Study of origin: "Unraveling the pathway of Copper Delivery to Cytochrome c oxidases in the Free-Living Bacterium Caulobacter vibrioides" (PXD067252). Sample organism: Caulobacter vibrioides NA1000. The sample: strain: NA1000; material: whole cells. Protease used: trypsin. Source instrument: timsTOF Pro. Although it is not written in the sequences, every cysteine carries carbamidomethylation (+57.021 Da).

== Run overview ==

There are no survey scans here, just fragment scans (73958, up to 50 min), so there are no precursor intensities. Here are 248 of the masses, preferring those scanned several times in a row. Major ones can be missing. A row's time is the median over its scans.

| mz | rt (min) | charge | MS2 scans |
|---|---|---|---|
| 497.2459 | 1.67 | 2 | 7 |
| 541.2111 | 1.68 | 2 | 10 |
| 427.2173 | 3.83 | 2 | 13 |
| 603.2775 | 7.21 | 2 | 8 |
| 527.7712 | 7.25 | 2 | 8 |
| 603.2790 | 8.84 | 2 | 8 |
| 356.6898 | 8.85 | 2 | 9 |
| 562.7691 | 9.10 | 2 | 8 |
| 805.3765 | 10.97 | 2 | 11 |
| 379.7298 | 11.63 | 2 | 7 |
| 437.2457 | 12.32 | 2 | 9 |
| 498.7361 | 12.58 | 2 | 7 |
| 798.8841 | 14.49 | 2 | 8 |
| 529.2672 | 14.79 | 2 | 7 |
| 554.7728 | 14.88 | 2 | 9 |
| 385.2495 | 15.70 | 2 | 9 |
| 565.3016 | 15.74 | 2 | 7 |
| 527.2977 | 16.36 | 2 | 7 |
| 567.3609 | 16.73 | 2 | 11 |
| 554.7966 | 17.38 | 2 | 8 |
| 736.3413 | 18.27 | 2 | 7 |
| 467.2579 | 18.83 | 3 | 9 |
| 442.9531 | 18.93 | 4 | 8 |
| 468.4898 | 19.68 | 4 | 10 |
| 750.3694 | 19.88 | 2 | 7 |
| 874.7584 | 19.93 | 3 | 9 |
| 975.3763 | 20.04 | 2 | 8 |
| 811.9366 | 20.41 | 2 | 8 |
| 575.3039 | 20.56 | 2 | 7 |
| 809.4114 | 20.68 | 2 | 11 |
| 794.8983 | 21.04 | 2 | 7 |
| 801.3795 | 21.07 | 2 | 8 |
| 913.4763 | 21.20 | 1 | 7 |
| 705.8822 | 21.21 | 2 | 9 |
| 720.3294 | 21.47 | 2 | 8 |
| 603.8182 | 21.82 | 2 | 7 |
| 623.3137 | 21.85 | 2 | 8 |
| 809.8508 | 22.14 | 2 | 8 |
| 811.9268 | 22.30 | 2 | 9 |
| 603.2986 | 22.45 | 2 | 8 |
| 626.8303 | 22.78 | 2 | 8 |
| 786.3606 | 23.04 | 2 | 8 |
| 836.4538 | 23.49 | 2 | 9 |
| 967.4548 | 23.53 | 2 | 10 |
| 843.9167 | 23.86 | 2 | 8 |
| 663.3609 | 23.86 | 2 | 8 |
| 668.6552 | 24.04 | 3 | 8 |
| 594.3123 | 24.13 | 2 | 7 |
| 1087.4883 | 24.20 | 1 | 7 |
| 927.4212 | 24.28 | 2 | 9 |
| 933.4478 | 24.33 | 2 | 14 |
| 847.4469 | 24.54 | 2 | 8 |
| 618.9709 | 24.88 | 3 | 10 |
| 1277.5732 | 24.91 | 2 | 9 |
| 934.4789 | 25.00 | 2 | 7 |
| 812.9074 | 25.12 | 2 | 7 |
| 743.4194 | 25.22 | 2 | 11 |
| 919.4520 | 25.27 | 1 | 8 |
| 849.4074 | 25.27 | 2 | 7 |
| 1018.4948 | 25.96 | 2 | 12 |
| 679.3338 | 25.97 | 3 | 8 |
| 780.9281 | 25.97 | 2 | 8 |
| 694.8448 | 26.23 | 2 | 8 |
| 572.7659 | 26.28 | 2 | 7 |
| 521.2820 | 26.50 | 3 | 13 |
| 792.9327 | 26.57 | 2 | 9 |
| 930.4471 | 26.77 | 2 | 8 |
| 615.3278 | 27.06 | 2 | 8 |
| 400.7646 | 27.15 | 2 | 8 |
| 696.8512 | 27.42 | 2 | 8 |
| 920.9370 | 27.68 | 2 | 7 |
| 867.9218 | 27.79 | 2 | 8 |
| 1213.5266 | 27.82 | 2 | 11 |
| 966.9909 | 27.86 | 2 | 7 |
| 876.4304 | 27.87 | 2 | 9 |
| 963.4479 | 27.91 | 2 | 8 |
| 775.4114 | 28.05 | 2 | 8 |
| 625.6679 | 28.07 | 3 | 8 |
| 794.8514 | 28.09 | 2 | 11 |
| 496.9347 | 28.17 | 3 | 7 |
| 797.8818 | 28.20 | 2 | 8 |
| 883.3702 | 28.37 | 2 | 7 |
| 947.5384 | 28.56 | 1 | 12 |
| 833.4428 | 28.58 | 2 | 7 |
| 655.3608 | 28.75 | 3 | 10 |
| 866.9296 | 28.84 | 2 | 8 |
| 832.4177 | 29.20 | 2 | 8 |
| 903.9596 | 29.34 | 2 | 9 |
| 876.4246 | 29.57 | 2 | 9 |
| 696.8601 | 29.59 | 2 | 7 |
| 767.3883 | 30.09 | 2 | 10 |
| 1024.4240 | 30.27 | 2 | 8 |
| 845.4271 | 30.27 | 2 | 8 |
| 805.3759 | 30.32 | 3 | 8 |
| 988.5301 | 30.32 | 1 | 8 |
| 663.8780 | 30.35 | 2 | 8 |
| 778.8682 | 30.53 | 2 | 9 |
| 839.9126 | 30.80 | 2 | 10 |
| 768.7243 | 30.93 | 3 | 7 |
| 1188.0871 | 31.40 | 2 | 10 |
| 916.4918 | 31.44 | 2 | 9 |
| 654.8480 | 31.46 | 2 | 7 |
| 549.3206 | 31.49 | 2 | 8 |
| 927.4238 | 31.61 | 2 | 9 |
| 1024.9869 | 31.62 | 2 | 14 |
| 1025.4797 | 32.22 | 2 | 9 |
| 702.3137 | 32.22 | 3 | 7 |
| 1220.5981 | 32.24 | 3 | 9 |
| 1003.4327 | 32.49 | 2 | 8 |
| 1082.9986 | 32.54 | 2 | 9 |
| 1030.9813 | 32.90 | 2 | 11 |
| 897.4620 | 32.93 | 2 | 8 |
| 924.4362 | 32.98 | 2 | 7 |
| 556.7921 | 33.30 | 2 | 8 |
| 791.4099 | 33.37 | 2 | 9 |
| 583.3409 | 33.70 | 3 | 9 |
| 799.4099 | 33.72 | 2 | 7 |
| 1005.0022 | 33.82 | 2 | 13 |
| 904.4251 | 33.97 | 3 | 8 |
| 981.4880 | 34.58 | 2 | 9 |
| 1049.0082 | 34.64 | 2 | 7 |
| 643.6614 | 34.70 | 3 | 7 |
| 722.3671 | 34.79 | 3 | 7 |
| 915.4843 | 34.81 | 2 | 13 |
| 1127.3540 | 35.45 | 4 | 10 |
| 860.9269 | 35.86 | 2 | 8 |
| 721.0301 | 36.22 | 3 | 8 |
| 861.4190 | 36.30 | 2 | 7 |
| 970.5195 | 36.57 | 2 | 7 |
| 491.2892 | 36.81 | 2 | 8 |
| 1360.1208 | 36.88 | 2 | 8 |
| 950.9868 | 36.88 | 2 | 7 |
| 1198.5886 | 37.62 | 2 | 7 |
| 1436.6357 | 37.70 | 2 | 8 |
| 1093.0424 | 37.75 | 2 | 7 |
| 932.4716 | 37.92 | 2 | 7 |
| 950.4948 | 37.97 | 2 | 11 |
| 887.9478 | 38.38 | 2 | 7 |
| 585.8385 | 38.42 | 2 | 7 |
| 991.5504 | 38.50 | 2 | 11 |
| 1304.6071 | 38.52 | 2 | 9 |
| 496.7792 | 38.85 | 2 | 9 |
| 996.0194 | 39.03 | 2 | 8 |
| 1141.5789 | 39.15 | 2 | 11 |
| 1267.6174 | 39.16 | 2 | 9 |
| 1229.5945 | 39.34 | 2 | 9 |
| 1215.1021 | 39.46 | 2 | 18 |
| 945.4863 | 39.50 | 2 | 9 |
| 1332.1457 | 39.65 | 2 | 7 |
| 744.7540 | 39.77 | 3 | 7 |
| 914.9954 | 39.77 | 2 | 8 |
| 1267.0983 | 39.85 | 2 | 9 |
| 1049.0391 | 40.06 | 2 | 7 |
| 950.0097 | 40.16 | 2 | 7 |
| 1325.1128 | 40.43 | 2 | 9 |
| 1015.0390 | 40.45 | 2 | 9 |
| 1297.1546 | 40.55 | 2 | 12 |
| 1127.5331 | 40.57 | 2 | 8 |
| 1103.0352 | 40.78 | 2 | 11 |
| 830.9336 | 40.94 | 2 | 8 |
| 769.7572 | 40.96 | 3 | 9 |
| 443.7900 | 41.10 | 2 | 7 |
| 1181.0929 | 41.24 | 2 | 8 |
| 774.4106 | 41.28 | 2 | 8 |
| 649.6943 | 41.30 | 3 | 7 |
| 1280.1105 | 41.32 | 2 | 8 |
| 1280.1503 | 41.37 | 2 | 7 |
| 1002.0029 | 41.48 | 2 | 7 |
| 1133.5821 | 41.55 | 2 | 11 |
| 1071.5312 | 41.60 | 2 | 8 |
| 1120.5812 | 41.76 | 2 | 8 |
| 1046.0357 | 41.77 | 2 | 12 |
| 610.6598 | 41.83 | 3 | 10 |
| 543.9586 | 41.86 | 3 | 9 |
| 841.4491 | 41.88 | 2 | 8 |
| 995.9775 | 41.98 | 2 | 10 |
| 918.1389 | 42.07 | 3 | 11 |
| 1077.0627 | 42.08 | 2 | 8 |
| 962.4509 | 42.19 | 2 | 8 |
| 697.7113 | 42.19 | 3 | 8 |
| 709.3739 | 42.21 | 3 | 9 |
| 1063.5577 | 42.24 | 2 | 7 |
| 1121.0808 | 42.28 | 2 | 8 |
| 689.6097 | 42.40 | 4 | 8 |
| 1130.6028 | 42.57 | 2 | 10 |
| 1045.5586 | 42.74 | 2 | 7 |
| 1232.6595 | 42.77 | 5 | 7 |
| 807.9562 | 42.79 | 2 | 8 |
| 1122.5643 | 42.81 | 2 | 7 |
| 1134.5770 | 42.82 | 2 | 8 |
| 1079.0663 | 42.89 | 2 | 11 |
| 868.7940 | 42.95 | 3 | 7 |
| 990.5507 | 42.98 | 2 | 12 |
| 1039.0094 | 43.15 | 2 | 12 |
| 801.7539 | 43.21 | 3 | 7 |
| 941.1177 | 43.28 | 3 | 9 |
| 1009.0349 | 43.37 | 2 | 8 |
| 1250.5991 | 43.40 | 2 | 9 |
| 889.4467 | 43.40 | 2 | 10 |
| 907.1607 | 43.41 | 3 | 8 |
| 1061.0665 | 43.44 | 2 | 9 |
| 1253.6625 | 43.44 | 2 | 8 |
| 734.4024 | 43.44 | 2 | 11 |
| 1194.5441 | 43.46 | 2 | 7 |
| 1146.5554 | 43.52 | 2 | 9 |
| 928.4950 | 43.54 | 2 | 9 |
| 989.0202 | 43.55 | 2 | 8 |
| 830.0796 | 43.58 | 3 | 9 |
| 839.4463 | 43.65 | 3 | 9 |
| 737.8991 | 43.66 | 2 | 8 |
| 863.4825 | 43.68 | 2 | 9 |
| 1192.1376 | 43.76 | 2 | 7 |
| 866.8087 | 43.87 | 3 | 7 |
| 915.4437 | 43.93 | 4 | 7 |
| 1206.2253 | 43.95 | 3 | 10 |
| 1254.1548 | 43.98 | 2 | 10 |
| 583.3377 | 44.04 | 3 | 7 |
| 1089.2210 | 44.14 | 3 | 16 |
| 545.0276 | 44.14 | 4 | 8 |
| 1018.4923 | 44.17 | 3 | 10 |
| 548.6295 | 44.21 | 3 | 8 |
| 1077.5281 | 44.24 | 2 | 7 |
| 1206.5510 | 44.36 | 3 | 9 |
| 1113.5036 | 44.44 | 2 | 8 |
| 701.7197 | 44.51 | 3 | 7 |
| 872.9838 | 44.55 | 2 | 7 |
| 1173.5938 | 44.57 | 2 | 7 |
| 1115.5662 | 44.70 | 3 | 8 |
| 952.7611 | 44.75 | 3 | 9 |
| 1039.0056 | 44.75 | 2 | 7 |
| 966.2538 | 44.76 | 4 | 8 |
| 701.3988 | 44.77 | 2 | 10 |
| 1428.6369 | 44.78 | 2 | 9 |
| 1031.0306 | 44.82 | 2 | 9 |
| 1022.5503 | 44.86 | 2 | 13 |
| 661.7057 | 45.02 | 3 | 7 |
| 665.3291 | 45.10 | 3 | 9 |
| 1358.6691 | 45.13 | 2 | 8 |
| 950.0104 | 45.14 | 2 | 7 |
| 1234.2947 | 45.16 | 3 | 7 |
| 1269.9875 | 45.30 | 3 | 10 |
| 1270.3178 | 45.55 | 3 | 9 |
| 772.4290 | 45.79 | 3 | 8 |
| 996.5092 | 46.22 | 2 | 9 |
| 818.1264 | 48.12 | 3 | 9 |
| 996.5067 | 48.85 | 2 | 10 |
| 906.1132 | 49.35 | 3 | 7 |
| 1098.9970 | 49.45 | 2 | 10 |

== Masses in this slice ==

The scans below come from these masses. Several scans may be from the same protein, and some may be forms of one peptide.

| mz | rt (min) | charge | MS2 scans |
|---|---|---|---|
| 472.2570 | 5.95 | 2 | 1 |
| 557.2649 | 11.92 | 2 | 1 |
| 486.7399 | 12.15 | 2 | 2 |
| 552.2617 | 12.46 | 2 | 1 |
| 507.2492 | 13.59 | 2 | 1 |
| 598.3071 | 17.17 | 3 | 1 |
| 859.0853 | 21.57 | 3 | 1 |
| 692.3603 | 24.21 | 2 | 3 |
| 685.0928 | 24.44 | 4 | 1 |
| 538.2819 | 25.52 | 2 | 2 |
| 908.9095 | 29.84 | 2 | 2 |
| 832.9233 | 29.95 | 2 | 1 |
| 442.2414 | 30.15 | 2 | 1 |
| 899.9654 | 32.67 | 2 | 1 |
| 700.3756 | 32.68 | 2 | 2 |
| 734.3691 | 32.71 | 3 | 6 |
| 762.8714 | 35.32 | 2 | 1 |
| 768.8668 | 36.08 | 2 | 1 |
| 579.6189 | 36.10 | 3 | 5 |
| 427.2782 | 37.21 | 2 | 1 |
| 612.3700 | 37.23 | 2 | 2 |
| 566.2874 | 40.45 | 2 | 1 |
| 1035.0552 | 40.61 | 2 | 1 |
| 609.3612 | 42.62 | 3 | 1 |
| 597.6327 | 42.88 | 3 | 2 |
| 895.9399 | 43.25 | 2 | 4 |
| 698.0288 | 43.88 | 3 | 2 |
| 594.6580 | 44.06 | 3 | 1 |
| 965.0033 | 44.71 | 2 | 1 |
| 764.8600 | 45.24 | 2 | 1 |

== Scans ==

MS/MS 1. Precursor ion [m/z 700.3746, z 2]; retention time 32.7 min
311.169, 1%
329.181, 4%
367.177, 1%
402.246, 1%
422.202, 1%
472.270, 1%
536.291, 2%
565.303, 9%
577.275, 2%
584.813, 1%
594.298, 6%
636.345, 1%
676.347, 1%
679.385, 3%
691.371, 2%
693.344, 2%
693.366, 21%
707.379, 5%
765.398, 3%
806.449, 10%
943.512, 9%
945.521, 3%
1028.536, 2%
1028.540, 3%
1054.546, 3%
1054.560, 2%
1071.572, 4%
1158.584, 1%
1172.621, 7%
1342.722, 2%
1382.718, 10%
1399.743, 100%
Candidate peptides:
- GGITQHIGAYQVR (high)
Protein: Translation initiation factor IF-2 (infB, Q9AC25)
Peak assignments: 1399.74 = prec+; 693.37 = y6+; 806.45 = y7+; 943.51 = y8+; 565.30 = y4+; 1172.62 = y10+; 594.30 = b6+; 707.38 = b7+; 1071.57 = y9+; 329.18 = b4+; 1054.55 = y9-NH3+; 679.39 = a7+; 691.37 = prec-H2O++; 536.29 = y9++; 577.28 = b6-NH3+; 1342.72 = y12+; 402.25 = y3+; 676.35 = y6-NH3+; 311.17 = b4-H2O+; 636.35 = y5+

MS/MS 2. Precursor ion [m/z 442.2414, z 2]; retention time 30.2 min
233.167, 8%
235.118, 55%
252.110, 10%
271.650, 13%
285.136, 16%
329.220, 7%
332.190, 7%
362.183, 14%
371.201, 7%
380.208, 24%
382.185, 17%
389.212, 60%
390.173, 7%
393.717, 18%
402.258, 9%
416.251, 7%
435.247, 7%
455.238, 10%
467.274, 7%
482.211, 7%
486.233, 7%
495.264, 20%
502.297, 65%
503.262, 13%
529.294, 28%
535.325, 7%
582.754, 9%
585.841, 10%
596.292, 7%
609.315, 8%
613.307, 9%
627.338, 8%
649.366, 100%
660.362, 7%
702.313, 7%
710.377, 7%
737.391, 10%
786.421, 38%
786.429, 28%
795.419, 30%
Candidate peptides:
- PHFIGGQK (high)
Protein: methylmalonate-semialdehyde dehydrogenase (CoA acylating) (iolA, A0A0H3C960)
Peak assignments: 649.37 = y6+; 502.30 = y5+; 389.21 = y4+; 235.12 = b2+; 786.43 = y7+; 495.26 = b4+; 393.72 = y7++; 382.19 = b3+; 285.14 = int HF; 455.24 = int HFIG; 609.32 = b6+; 371.20 = y4-H2O+; 332.19 = y3+; 467.27 = a4+

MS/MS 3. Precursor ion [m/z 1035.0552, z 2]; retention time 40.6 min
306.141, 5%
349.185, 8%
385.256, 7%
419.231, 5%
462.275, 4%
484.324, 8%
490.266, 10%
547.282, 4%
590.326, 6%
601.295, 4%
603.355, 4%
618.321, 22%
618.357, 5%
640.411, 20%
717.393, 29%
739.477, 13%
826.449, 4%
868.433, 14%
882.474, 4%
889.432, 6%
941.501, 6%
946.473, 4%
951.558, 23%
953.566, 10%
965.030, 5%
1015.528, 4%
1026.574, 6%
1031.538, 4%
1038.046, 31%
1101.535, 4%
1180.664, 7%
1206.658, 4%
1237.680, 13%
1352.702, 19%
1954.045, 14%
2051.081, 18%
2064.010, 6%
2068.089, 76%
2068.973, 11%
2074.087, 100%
Candidate peptides:
- AAYLAQVDGGTAPDVGVVLRP (high)
Protein: DUF2855 domain-containing protein (CCNA_03186, A0A0H3CCH5)
Peak assignments: 717.39 = b7+; 951.56 = y9+; 618.32 = b6+; 640.41 = y6+; 1352.70 = y14+; 1954.05 = b20+; 1237.68 = y13+; 739.48 = y7+; 490.27 = b5+; 484.32 = y4+; 1180.66 = y12+; 385.26 = y3+; 590.33 = a6+; 889.43 = b9+; 419.23 = b4+; 306.14 = b3+; 946.47 = b10+; 882.47 = y18++; 1101.54 = b12-NH3+; 601.30 = b6-NH3+

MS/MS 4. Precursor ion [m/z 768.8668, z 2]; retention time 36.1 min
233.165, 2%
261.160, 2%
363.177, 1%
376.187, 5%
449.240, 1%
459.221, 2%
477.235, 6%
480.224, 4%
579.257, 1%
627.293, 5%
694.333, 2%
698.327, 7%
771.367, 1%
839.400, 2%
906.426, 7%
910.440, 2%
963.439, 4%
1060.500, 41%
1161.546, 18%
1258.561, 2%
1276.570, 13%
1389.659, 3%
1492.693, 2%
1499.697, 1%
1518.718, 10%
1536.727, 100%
Candidate peptides:
- FLDTPGHAAFSSMR (high)
Protein: Translation initiation factor IF-2 (infB, Q9AC25)
Peak assignments: 1536.73 = prec+; 1060.50 = y10+; 1161.55 = y11+; 1276.57 = y12+; 906.43 = y8+; 698.33 = y6+; 477.24 = b4+; 376.19 = b3+; 627.29 = y5+; 963.44 = y9+; 480.22 = y4+; 1389.66 = y13+; 261.16 = b2+; 233.17 = a2+; 1258.56 = y12-H2O+; 459.22 = b4-H2O+; 839.40 = b8+; 910.44 = b9+; 449.24 = a4+; 363.18 = int PGHA

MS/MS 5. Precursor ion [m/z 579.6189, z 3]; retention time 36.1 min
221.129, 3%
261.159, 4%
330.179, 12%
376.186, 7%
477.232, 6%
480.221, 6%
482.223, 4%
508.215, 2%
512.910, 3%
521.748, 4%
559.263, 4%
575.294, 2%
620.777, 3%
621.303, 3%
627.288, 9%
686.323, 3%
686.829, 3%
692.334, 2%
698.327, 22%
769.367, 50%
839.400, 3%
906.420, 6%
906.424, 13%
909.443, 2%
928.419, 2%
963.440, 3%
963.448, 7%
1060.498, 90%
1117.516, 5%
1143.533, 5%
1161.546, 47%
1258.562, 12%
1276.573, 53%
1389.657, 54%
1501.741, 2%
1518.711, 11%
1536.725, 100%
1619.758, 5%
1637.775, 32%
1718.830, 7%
Against scan 4, this peptide measures about 200.12 Da heavier. The peaks in common include scan 4's y5+, y6+, y8+, y9+, y10+, y11+, y12+ and y13+.
Candidate peptides:
- VTFLDTPGHAAFSSMR (medium)
- VTFLDTPGHAAFSAM[+15.9949]R (very low)
The evidence is split between these peptides.
Protein: Translation initiation factor IF-2 (infB, Q9AC25), if the peptide is right
Peak assignments under the best match: 1536.73 = y14+; 1060.50 = y10+; 1389.66 = y13+; 1276.57 = y12+; 769.37 = y7+; 1161.55 = y11+; 1637.78 = y15+; 698.33 = y6+; 906.42 = y8+; 1258.56 = y12-H2O+; 330.18 = b3-H2O+; 1518.71 = y14-H2O+; 627.29 = y5+; 963.45 = y9+; 376.19 = y7-H2O++; 480.22 = y4+; 477.23 = int TFLD; 1619.76 = y15-H2O+; 1143.53 = y11-H2O+; 482.22 = y9++; 521.75 = y10-H2O++; 261.16 = int FL; 686.83 = y13-H2O++ isotope; 686.32 = y13-H2O++; 512.91 = y14+++

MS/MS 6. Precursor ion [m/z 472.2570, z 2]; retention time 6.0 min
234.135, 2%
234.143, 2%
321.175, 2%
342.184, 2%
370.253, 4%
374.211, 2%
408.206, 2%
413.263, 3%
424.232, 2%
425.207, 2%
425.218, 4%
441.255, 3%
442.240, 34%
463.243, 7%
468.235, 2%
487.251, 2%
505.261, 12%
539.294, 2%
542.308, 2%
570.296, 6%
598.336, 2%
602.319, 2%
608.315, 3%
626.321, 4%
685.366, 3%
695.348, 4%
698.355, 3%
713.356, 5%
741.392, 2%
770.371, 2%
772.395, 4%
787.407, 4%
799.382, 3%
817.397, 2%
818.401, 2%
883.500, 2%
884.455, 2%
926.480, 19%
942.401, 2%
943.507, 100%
Candidate peptides:
- RGGAVEQAR (fairly high)
Protein: Translation initiation factor IF-2 (infB, Q9AC25)
Peak assignments: 463.24 = prec-H2O++; 570.30 = b6+; 713.36 = y7-NH3+; 787.41 = y8+; 698.36 = b7+; 441.26 = b5+; 424.23 = b5-NH3+; 374.21 = y3+; 770.37 = y8-NH3+; 342.18 = b4+; 602.32 = y5+

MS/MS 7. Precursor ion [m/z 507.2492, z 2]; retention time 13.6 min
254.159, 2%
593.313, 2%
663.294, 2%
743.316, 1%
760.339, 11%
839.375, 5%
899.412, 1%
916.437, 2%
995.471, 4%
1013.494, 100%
Candidate peptides:
- PRPGGGAMDR (high)
Protein: Translation initiation factor IF-2 (infB, Q9AC25)
Peak assignments: 1013.49 = prec+; 760.34 = y8+; 839.38 = b9+; 254.16 = b2+; 593.31 = b7+; 916.44 = y9+; 663.29 = y7+; 899.41 = y9-NH3+; 743.32 = y8-NH3+

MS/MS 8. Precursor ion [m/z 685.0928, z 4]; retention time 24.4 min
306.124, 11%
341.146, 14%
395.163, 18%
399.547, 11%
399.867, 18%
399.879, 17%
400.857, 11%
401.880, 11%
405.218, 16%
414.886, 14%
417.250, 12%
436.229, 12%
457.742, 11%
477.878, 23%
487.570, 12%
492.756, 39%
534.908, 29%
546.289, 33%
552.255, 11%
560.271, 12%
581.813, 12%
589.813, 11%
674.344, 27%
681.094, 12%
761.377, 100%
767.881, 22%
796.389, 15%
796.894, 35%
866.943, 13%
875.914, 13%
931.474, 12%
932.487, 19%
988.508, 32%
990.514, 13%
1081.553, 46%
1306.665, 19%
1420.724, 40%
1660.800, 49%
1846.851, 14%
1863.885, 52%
Candidate peptides:
- HGEAPAPRPAPPQGGGGGSAGGLSQEELR (high)
Protein: Translation initiation factor IF-2 (infB, Q9AC25)
Peak assignments: 761.38 = y6+; 1863.89 = b22+; 1660.80 = b19-H2O+; 1081.55 = b11+; 1420.72 = b15+; 492.76 = b10++; 546.29 = y4+; 988.51 = y9+; 674.34 = y5+; 767.88 = b17++; 1306.67 = b13+; 395.16 = b4+; 796.39 = b18++; 1846.85 = b22-NH3+; 560.27 = b19+++; 417.25 = y3+; 436.23 = b13+++; 931.47 = y8+; 306.12 = b3-H2O+; 589.81 = b12++

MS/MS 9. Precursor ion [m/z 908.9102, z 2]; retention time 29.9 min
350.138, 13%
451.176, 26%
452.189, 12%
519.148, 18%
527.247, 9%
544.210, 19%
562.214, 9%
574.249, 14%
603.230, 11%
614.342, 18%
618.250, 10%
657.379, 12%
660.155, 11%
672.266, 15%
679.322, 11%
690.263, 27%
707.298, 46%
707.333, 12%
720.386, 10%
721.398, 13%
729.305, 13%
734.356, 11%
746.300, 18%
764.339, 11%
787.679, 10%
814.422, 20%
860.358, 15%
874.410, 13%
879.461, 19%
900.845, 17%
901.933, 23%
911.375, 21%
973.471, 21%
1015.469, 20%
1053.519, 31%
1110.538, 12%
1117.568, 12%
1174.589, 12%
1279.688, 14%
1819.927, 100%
Candidate peptides:
- GEYTQGAGPGIDVYSM[+15.9949]R (fairly high)
Protein: methylmalonate-semialdehyde dehydrogenase (CoA acylating) (iolA, A0A0H3C960)
Peak assignments: 707.30 = b7+; 1053.52 = y9+; 690.26 = b7-NH3+; 451.18 = b4+; 746.30 = b8-H2O+; 350.14 = b3+; 1110.54 = y10+; 1174.59 = y12-CH4SO+; 1117.57 = y11-CH4SO+; 734.36 = y14++; 764.34 = b8+; 618.25 = b6-H2O+; 562.21 = b5-NH3+; 527.25 = y9++

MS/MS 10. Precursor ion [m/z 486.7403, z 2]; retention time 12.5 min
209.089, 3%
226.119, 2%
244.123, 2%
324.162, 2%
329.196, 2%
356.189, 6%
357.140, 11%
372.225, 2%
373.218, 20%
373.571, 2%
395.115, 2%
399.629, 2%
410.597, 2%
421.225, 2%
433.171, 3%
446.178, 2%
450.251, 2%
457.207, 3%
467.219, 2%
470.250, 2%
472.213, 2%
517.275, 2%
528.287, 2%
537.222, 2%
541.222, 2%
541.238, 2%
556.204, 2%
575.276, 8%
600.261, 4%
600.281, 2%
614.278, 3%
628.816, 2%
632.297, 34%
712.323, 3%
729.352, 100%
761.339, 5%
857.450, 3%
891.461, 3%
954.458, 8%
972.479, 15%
Candidate peptides:
- DKPGSDPTR (high)
Protein: Translation initiation factor IF-2 (infB, Q9AC25)
Peak assignments: 729.35 = y7+; 632.30 = y6+; 373.22 = y3+; 972.48 = prec+; 357.14 = int PGSD; 575.28 = y5+; 356.19 = y3-NH3+; 600.26 = b6+; 857.45 = y8+; 712.32 = y7-NH3+; 467.22 = b5-H2O+; 226.12 = b2-H2O+

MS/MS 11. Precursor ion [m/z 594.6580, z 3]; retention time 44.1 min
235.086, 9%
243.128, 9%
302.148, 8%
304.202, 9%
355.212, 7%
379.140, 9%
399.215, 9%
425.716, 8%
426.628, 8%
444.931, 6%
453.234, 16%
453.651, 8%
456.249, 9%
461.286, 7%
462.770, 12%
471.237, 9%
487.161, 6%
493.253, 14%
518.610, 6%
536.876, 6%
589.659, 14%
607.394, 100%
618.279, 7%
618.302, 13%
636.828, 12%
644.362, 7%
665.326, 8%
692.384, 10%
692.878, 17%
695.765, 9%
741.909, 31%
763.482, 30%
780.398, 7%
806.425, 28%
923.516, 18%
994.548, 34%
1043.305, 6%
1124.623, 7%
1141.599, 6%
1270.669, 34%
Candidate peptides:
- GLEVIEFACGVPHLLK (high)
Protein: methylmalonate-semialdehyde dehydrogenase (CoA acylating) (iolA, A0A0H3C960)
Peak assignments: 607.39 = y5+; 1270.67 = y11+; 994.55 = y9+; 741.91 = y13++; 763.48 = y7+; 806.43 = y14++; 923.52 = y8+; 692.38 = y12++; 304.20 = y5++; 461.29 = int PHLL; 1141.60 = y10+

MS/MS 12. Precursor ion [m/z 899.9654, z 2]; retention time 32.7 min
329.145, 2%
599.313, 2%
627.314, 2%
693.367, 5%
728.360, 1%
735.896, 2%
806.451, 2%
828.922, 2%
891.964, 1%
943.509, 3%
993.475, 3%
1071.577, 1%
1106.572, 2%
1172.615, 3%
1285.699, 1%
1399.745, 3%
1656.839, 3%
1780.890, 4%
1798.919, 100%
Against scan 1, the neutral mass is about 399.18 Da heavier. Recurring here: scan 1's y6+, y7+, y8+, y9+ and y10+. Shifted by that mass, divided by the ion's charge: that scan's b4+ to 728.36 (b9+ here), b6+ to 993.48 (b11+ here), y9++ to 735.90 (y14++ here).
Candidate peptides:
- AAGEAGGITQHIGAYQVR (high)
Protein: Translation initiation factor IF-2 (infB, Q9AC25)
Peak assignments: 1798.92 = prec+; 693.37 = y6+; 1172.62 = y10+; 1656.84 = y16+; 1399.75 = y13+; 943.51 = y8+; 993.48 = b11+; 329.15 = b4+; 735.90 = y14++; 627.31 = b8+; 599.31 = a8+; 828.92 = y16++; 806.45 = y7+; 728.36 = b9+; 1285.70 = y11+; 1071.58 = y9+

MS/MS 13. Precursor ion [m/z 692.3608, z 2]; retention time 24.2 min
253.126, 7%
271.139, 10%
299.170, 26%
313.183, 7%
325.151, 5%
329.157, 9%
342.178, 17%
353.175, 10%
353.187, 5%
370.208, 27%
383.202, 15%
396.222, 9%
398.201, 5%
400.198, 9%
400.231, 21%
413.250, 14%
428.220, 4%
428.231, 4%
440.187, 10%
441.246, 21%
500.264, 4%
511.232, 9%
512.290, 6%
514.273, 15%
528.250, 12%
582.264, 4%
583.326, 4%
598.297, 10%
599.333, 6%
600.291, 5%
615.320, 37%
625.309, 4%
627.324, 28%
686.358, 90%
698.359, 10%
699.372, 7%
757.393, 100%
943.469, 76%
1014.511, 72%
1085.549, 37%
Candidate peptides:
- VAQAAWAATNPQR (high)
Protein: methylmalonate-semialdehyde dehydrogenase (CoA acylating) (iolA, A0A0H3C960)
Peak assignments: 757.39 = y7+; 686.36 = y6+; 943.47 = y8+; 1014.51 = y9+; 615.32 = y5+; 1085.55 = y10+; 627.32 = b6+; 370.21 = b4+; 299.17 = b3+; 441.25 = b5+; 400.23 = y3+; 342.18 = int AQAA; 514.27 = y4+; 383.20 = y3-NH3+; 413.25 = a5+; 598.30 = y5-NH3+; 698.36 = b7+; 271.14 = int AQA; 400.20 = int AAWA; 599.33 = a6+

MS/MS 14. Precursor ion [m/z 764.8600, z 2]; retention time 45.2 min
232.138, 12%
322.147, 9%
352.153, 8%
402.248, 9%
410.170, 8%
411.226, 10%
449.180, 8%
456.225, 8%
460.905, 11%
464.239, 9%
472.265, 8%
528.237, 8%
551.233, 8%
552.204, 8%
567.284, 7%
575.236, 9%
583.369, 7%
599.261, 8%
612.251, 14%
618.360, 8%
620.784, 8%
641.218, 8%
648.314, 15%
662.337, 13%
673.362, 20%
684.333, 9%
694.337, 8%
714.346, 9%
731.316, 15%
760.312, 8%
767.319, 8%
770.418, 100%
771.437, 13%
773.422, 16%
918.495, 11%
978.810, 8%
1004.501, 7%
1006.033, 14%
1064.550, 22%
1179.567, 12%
Candidate peptides:
- YWDFFPAAEGLGR (high)
Protein: DUF2855 domain-containing protein (CCNA_03186, A0A0H3CCH5)
Peak assignments: 770.42 = y8+; 1064.55 = y10+; 673.36 = y7+; 612.25 = b4+; 1179.57 = y11+; 232.14 = y2+; 402.25 = y4+; 410.17 = int DFF; 449.18 = int WDF

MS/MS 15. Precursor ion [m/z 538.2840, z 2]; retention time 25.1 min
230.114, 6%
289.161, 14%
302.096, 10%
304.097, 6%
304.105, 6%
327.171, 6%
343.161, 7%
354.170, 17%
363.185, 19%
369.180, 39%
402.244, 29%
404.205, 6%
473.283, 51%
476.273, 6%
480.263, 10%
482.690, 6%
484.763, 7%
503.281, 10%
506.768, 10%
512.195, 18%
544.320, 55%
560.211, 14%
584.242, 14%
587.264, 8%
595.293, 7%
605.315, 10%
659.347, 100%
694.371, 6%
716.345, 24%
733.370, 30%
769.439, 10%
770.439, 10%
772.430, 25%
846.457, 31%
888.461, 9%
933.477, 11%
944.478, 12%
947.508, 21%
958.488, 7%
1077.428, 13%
Candidate peptides: unidentified

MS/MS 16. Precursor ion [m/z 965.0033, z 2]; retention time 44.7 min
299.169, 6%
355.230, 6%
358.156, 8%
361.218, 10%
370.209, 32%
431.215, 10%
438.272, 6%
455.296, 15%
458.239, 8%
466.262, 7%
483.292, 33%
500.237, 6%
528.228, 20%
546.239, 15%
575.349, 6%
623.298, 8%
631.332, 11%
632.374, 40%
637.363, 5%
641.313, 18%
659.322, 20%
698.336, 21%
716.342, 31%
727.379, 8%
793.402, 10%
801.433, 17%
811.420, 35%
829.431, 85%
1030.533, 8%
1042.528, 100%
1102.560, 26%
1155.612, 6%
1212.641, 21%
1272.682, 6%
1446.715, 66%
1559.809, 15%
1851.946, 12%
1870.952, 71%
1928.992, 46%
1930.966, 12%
Candidate peptides:
- AQVALPGPQPAFFFAPDR (fairly high)
Protein: DUF2855 domain-containing protein (CCNA_03186, A0A0H3CCH5)
Peak assignments: 1446.72 = y13+; 1928.99 = prec+; 483.29 = b5+; 370.21 = b4+; 455.30 = a5+; 1559.81 = y14+; 458.24 = y4+; 466.26 = b5-NH3+; 299.17 = b3+; 637.36 = b7+

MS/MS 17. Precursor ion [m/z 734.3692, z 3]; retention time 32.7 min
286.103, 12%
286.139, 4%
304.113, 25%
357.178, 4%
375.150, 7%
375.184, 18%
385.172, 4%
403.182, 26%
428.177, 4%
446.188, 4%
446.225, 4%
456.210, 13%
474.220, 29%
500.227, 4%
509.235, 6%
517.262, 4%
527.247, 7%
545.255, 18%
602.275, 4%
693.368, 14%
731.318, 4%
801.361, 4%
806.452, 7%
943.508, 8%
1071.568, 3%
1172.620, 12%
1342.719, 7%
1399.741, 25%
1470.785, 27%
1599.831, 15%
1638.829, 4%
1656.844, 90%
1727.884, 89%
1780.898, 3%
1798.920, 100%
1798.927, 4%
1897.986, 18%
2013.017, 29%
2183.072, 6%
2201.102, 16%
Against scan 12, this peptide measures about 402.17 Da heavier. Shared peaks include scan 12's y6+, y7+, y8+, y9+, y10+, y13+ and y16+. Moved by the same mass: that scan's b4+ to 731.32 (b8+ here).
Candidate peptides:
- STDVAAGEAGGITQHIGAYQVR (high)
Protein: Translation initiation factor IF-2 (infB, Q9AC25)
Peak assignments: 1798.92 = y18+; 1656.84 = y16+; 1727.88 = y17+; 474.22 = b5+; 2013.02 = y20+; 1470.79 = y14+; 403.18 = b4+; 1399.74 = y13+; 304.11 = b3+; 375.18 = a4+; 545.26 = b6+; 1897.99 = y19+; 2201.10 = prec+; 1599.83 = y15+; 693.37 = y6+; 456.21 = b5-H2O+; 1172.62 = y10+; 286.10 = b3-H2O+; 943.51 = y8+; 806.45 = y7+; 1342.72 = y12+; 527.25 = b6-H2O+; 1638.83 = y16-H2O+; 446.23 = a5+; 286.14 = int DVA; 602.28 = b7+; 517.26 = a6+; 357.18 = int DVAA; 385.17 = b4-H2O+; 731.32 = b8+; 1071.57 = y9+; 1780.90 = y18-H2O+

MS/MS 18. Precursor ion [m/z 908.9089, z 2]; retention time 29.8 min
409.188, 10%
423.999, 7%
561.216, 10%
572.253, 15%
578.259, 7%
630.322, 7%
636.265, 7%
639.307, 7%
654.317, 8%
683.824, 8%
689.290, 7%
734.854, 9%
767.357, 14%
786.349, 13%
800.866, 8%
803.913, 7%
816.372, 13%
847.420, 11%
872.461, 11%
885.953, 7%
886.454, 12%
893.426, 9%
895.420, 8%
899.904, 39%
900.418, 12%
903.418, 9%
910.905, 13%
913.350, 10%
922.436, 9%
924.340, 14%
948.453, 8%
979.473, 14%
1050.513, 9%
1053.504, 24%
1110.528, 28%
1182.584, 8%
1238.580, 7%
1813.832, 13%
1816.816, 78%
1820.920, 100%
Candidate peptides:
- GEYTQGAGPGIDVYSM[+15.9949]R (high)
Protein: methylmalonate-semialdehyde dehydrogenase (CoA acylating) (iolA, A0A0H3C960)
Peak assignments: 1816.82 = prec+; 899.90 = prec-H2O++; 1110.53 = y10+; 1053.50 = y9+; 572.25 = y4+; 786.35 = y6+; 409.19 = y3+; 683.82 = y13++; 636.27 = b6+; 1238.58 = y12+; 689.29 = b7-H2O+

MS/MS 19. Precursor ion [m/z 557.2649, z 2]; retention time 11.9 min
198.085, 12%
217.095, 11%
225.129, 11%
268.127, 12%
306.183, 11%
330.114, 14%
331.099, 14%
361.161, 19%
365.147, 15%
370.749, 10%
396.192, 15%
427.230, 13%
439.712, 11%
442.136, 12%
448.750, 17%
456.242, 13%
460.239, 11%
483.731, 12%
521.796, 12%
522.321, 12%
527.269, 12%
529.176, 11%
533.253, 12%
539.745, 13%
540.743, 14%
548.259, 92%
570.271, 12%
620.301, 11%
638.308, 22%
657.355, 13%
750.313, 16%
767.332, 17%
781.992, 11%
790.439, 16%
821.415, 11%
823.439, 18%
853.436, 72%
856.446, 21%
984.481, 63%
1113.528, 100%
Candidate peptides: not identified

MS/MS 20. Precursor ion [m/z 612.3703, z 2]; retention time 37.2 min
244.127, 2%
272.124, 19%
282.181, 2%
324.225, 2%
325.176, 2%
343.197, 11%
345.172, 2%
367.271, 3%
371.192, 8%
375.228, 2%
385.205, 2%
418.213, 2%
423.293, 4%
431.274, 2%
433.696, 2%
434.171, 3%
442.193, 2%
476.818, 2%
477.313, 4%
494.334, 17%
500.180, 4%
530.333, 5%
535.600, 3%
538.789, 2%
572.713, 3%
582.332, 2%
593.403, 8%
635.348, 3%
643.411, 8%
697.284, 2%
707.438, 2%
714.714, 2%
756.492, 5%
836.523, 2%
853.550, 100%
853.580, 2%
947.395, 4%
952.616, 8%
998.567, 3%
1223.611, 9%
Candidate peptides:
- AAEVPIIVAVNK (fairly high)
Protein: Translation initiation factor IF-2 (infB, Q9AC25)
Peak assignments: 853.55 = y8+; 272.12 = b3+; 494.33 = int PIIVA; 343.20 = y3-NH3+; 371.19 = b4+; 593.40 = int PIIVAV; 643.41 = y6+; 952.62 = y9+; 530.33 = y5+; 756.49 = y7+; 423.29 = int VPII; 476.82 = y9++; 324.23 = int PII; 244.13 = a3+; 836.52 = y8-NH3+

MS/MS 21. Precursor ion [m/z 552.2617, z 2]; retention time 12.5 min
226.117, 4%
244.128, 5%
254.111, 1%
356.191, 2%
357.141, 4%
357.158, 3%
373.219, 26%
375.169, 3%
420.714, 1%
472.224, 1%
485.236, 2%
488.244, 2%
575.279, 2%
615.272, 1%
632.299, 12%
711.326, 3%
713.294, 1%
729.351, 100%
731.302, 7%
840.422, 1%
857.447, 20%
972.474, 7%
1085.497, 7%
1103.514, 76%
Relative to scan 10, this peptide measures about 131.04 Da heavier. The peaks in common include that scan's y3+, y5+, y6+, y7+ and y8+. Shifted by that mass: that scan's b6+ to 731.30 (b7+ here).
Candidate peptides:
- MDKPGSDPTR (high)
Protein: Translation initiation factor IF-2 (infB, Q9AC25)
Peak assignments: 729.35 = y7+; 1103.51 = prec+; 373.22 = y3+; 857.45 = y8+; 632.30 = y6+; 731.30 = b7+; 972.47 = y9+; 244.13 = int DK; 357.14 = int PGSD; 375.17 = b3+; 357.16 = b3-H2O+; 488.24 = y4+; 575.28 = y5+; 356.19 = y3-NH3+; 472.22 = b4+; 420.71 = y8-NH3++; 840.42 = y8-NH3+; 713.29 = b7-H2O+; 615.27 = y6-NH3+

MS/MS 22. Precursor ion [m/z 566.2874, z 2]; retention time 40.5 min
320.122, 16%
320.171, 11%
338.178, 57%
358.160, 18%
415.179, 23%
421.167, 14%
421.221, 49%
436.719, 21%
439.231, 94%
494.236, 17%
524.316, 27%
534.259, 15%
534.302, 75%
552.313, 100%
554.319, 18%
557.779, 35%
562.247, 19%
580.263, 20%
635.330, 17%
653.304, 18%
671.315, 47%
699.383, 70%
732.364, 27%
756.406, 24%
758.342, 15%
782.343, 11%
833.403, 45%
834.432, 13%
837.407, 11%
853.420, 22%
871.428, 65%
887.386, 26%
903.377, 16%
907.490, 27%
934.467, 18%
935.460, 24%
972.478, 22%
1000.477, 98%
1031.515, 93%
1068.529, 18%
Candidate peptides: no reliable match

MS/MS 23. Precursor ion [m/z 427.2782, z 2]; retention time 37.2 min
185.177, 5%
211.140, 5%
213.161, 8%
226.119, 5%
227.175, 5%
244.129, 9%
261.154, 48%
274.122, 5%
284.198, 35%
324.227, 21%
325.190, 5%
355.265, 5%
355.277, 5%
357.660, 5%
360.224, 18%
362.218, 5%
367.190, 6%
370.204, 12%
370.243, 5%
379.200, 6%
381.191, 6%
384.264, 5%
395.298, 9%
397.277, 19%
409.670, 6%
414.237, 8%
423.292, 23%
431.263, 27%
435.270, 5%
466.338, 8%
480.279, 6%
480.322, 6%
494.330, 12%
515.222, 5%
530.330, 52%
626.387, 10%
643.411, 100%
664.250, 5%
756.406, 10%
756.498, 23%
Relative to scan 20, this peptide measures about 370.18 Da lighter. Shared peaks include scan 20's y5+, y6+ and y7+.
Candidate peptides:
- PIIVAVNK (high)
Protein: Translation initiation factor IF-2 (infB, Q9AC25)
Peak assignments: 643.41 = y6+; 530.33 = y5+; 261.15 = y2+; 284.20 = int IVA; 431.26 = y4+; 423.29 = b4+; 756.50 = y7+; 324.23 = b3+; 397.28 = int IIVA; 360.22 = y3+; 494.33 = b5+; 626.39 = y6-NH3+; 395.30 = a4+; 244.13 = y2-NH3+; 414.24 = y4-NH3+; 213.16 = int IV; 466.34 = a5+; 227.18 = int II; 211.14 = b2+; 370.24 = y7-NH3++

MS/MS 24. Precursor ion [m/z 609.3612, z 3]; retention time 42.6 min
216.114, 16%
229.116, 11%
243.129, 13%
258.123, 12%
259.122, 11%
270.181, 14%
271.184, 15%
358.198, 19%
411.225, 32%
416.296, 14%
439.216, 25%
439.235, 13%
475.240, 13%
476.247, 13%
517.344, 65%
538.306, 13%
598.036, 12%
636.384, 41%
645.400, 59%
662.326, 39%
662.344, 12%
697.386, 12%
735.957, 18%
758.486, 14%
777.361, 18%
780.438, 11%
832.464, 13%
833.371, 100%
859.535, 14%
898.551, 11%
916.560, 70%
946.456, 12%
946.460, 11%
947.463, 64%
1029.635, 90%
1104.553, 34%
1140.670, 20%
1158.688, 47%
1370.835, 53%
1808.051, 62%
Candidate peptides:
- QDIVVLELGTLQTLKR (high)
Protein: Translation initiation factor IF-2 (infB, Q9AC25)
Peak assignments: 1029.64 = y9+; 916.56 = y8+; 517.34 = y4+; 645.40 = y5+; 1370.84 = y12+; 1158.69 = y10+; 636.38 = y11++; 439.22 = b4-NH3+; 1140.67 = y10-H2O+; 416.30 = y3+; 859.54 = y7+; 758.49 = y6+; 898.55 = y8-H2O+; 229.12 = int DI
Probably co-isolated: LGVLGDWWNR, 2+, precursor 608.32. Ions: 270.18 = b3+; 475.24 = y3+; 833.37 = y6+; 946.46 = y7+

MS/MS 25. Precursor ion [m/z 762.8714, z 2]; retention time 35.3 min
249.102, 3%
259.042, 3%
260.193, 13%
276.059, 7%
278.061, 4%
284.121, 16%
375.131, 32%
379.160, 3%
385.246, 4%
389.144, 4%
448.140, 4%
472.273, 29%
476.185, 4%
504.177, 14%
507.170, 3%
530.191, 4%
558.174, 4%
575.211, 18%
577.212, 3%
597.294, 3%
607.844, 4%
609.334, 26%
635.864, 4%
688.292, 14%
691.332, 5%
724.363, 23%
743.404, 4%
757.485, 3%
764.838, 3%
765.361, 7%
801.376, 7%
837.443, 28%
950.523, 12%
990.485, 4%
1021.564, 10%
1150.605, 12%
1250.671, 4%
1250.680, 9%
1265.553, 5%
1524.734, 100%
Candidate peptides:
- DCVEAILDHPDIK (high)
Protein: methylmalonate-semialdehyde dehydrogenase (CoA acylating) (iolA, A0A0H3C960)
Peak assignments: 1524.73 = prec+; 375.13 = b3+; 472.27 = y4+; 837.44 = y7+; 609.33 = y5+; 724.36 = y6+; 575.21 = b5+; 688.29 = b6+; 504.18 = b4+; 260.19 = y2+; 950.52 = y8+; 1150.61 = y10+; 1021.56 = y9+; 801.38 = b7+; 1265.55 = b11+; 389.14 = int CVE

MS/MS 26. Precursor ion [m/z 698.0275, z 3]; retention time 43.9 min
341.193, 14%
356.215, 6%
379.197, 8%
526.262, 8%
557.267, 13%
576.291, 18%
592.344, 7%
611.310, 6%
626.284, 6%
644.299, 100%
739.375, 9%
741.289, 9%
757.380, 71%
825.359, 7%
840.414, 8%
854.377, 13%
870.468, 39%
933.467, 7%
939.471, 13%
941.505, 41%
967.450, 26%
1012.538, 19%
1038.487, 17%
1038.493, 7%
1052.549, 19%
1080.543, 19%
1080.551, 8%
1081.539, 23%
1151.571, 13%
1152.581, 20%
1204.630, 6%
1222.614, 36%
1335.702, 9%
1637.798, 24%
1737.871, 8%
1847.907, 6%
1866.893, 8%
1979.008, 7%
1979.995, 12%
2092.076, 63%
Candidate peptides:
- LLEVHMDELAALLSSEHGK (high)
Protein: methylmalonate-semialdehyde dehydrogenase (CoA acylating) (iolA, A0A0H3C960)
Peak assignments: 644.30 = y6+; 757.38 = y7+; 2092.08 = prec+; 941.51 = y9+; 870.47 = y8+; 1222.61 = b11+; 967.45 = b8+; 1637.80 = y15+; 1081.54 = b9+ isotope; 1052.55 = a9+; 1012.54 = y10+; 1080.54 = b9+; 576.29 = b10++; 341.19 = y3+; 1151.57 = b10+; 557.27 = y5+; 1980.00 = y18+ isotope; 739.38 = y7-H2O+; 1335.70 = b12+; 379.20 = y7++; 1979.01 = y18+; 933.47 = y17++; 592.34 = b5+; 1847.91 = y17-H2O+; 626.28 = y6-H2O+; 356.22 = b3+

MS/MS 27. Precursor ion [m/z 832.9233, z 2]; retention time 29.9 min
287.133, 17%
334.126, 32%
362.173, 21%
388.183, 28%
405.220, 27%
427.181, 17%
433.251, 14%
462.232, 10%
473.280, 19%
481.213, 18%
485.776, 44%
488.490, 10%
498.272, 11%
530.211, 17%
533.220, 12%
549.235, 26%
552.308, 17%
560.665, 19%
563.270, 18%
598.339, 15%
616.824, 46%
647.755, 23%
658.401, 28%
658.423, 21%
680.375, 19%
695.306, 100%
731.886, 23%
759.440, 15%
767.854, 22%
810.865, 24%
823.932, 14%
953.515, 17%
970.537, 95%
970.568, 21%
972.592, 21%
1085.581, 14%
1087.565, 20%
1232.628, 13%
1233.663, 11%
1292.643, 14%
Candidate peptides:
- FGEVFDPNTGKVQAR (fairly high)
Protein: methylmalonate-semialdehyde dehydrogenase (CoA acylating) (iolA, A0A0H3C960)
Peak assignments: 695.31 = b6+; 970.54 = y9+; 616.82 = y11++; 485.78 = y9++; 658.40 = y6+; 362.17 = int VFD; 473.28 = y4+; 953.52 = y9-NH3+; 759.44 = y7+; 823.93 = prec-H2O++; 1085.58 = y10+; 1232.63 = y11+

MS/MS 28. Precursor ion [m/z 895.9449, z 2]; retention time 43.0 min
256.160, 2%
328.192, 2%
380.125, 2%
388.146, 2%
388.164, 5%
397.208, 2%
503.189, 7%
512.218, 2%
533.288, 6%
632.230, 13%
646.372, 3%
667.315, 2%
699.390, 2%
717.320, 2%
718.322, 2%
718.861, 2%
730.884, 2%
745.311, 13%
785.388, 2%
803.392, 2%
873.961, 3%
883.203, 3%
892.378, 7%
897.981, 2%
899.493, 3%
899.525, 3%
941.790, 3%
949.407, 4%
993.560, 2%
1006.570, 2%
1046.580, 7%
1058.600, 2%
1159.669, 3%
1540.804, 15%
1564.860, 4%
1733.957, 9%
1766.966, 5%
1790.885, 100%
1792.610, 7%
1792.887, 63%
Candidate peptides:
- SYHDEIFGPVLQMVR (high)
Protein: methylmalonate-semialdehyde dehydrogenase (CoA acylating) (iolA, A0A0H3C960)
Peak assignments: 1790.89 = prec+; 1540.80 = y13+; 632.23 = b5+; 745.31 = b6+; 1046.58 = y9+; 503.19 = b4+; 892.38 = b7+; 533.29 = y4+; 388.16 = b3+; 949.41 = b8+; 899.53 = y8+; 646.37 = y5+; 1159.67 = y10+; 717.32 = a6+

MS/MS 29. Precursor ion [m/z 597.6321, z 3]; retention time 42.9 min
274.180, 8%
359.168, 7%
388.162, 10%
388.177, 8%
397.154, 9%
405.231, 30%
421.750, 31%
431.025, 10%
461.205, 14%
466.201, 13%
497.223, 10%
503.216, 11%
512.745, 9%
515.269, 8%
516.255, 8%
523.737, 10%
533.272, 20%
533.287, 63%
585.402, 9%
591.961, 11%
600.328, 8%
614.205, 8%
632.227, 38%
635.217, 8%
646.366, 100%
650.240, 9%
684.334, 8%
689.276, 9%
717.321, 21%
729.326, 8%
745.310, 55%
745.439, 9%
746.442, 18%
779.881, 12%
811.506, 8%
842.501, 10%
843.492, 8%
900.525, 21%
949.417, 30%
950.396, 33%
The same neutral mass as scan 28, in a different charge state and at about the same time. The peaks in common include that scan's b3+, b5+, b6+, b8+, y4+ and y5+.
Candidate peptides:
- SYHDEIFGPVLQMVR (high)
Protein: methylmalonate-semialdehyde dehydrogenase (CoA acylating) (iolA, A0A0H3C960)
Peak assignments: 646.37 = y5+; 533.29 = y4+; 745.31 = b6+; 632.23 = b5+; 421.75 = y7++; 405.23 = y3+; 949.42 = b8+; 717.32 = a6+; 466.20 = b8-H2O++; 591.96 = prec-NH3+++; 388.16 = b3+; 523.74 = b9++; 842.50 = y7+; 745.44 = y6+; 516.26 = y4-NH3+

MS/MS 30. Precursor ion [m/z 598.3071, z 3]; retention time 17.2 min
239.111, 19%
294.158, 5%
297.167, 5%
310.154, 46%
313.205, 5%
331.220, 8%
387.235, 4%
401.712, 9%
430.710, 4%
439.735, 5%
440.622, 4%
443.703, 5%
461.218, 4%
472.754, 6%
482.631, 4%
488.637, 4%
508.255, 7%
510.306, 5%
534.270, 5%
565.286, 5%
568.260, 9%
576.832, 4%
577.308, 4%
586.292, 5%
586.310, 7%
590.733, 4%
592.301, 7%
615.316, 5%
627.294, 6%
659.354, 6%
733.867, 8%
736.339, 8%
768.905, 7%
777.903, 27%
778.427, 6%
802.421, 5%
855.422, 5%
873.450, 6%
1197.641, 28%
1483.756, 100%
Candidate peptides:
- THAPASGNLAAPSSAERR (fairly high)
Protein: Translation initiation factor IF-2 (infB, Q9AC25)
Peak assignments: 1483.76 = y15+; 310.15 = b3+; 777.90 = y16++; 239.11 = b2+; 401.71 = y7++; 736.34 = b8+; 331.22 = y2+; 733.87 = y15-NH3++; 592.30 = prec-H2O+++; 586.31 = y11++; 768.91 = y16-H2O++; 472.75 = y9++; 873.45 = y8+; 802.42 = y7+; 577.31 = y11-H2O++

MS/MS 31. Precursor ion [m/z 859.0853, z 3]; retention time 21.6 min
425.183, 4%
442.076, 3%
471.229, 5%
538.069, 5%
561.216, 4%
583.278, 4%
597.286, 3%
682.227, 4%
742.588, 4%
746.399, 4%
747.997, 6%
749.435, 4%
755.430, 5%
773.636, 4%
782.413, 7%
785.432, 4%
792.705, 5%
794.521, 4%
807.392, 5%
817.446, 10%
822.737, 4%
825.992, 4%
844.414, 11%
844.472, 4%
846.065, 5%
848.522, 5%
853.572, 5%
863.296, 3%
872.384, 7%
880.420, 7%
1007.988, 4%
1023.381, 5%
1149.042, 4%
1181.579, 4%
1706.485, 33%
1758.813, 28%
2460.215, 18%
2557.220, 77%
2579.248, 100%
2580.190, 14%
Candidate peptides:
- DDRPSTTTYRPAPQGDRPFNQR (low)
Protein: Translation initiation factor IF-2 (infB, Q9AC25), if the peptide is right
Peak assignments: 1758.81 = b16+; 2460.22 = y21+; 817.45 = y6+; 597.29 = b10++

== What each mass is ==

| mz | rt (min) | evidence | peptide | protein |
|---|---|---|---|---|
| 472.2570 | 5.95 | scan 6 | RGGAVEQAR | infB |
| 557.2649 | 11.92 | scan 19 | unknown | - |
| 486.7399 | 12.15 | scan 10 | DKPGSDPTR | infB |
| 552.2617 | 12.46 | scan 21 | MDKPGSDPTR | infB |
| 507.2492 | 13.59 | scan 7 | PRPGGGAMDR | infB |
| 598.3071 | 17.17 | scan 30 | THAPASGNLAAPSSAERR | infB |
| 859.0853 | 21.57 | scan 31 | DDRPSTTTYRPAPQGDRPFNQR (uncertain) | infB, if the peptide is right |
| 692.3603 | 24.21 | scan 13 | VAQAAWAATNPQR | iolA |
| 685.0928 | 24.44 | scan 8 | HGEAPAPRPAPPQGGGGGSAGGLSQEELR | infB |
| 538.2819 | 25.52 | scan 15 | unknown | - |
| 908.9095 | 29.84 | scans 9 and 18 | GEYTQGAGPGIDVYSM[+15.9949]R | iolA |
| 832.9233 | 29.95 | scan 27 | FGEVFDPNTGKVQAR | iolA |
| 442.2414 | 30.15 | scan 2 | PHFIGGQK | iolA |
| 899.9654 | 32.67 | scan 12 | AAGEAGGITQHIGAYQVR | infB |
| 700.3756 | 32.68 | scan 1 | GGITQHIGAYQVR | infB |
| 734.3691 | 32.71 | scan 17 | STDVAAGEAGGITQHIGAYQVR | infB |
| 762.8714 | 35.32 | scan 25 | DCVEAILDHPDIK | iolA |
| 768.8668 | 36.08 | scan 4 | FLDTPGHAAFSSMR | infB |
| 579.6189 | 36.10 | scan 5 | VTFLDTPGHAAFSSMR (uncertain) | infB, if the peptide is right |
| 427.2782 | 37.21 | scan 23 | PIIVAVNK | infB |
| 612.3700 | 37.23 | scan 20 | AAEVPIIVAVNK | infB |
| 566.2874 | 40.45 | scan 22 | unknown | - |
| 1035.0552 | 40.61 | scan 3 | AAYLAQVDGGTAPDVGVVLRP | DUF2855 domain-containing protein (A0A0H3CCH5) |
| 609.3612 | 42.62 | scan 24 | QDIVVLELGTLQTLKR | infB |
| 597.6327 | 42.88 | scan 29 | SYHDEIFGPVLQMVR | iolA |
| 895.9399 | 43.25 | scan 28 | SYHDEIFGPVLQMVR | iolA |
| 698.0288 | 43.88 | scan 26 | LLEVHMDELAALLSSEHGK | iolA |
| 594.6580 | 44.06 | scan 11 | GLEVIEFACGVPHLLK | iolA |
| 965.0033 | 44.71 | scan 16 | AQVALPGPQPAFFFAPDR | DUF2855 domain-containing protein (A0A0H3CCH5) |
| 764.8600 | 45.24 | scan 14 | YWDFFPAAEGLGR | DUF2855 domain-containing protein (A0A0H3CCH5) |

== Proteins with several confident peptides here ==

- Scans 1, 4, 6, 7, 8, 10, 12, 17, 20, 21, 23, 24 and 30: 13 peptides of Translation initiation factor IF-2 (infB, Q9AC25). These scans cover residues 51-97, 339-348, 413-421, 529-550, 559-572, 605-626 and 951-966 of its 1009 residues. Scans 5 and 31 may belong here too.
- Scans 2, 9, 11, 13, 18, 25, 26, 27, 28 and 29: 8 peptides of methylmalonate-semialdehyde dehydrogenase (CoA acylating) (iolA, A0A0H3C960). These scans cover residues 6-13, 21-35, 53-65, 76-94, 106-138, 208-220 and 380-394 of its 500 residues.
- Scans 3, 14 and 16: 3 peptides of DUF2855 domain-containing protein (CCNA_03186, A0A0H3CCH5). These scans cover residues 75-87, 289-306 and 351-371 of its 371 residues.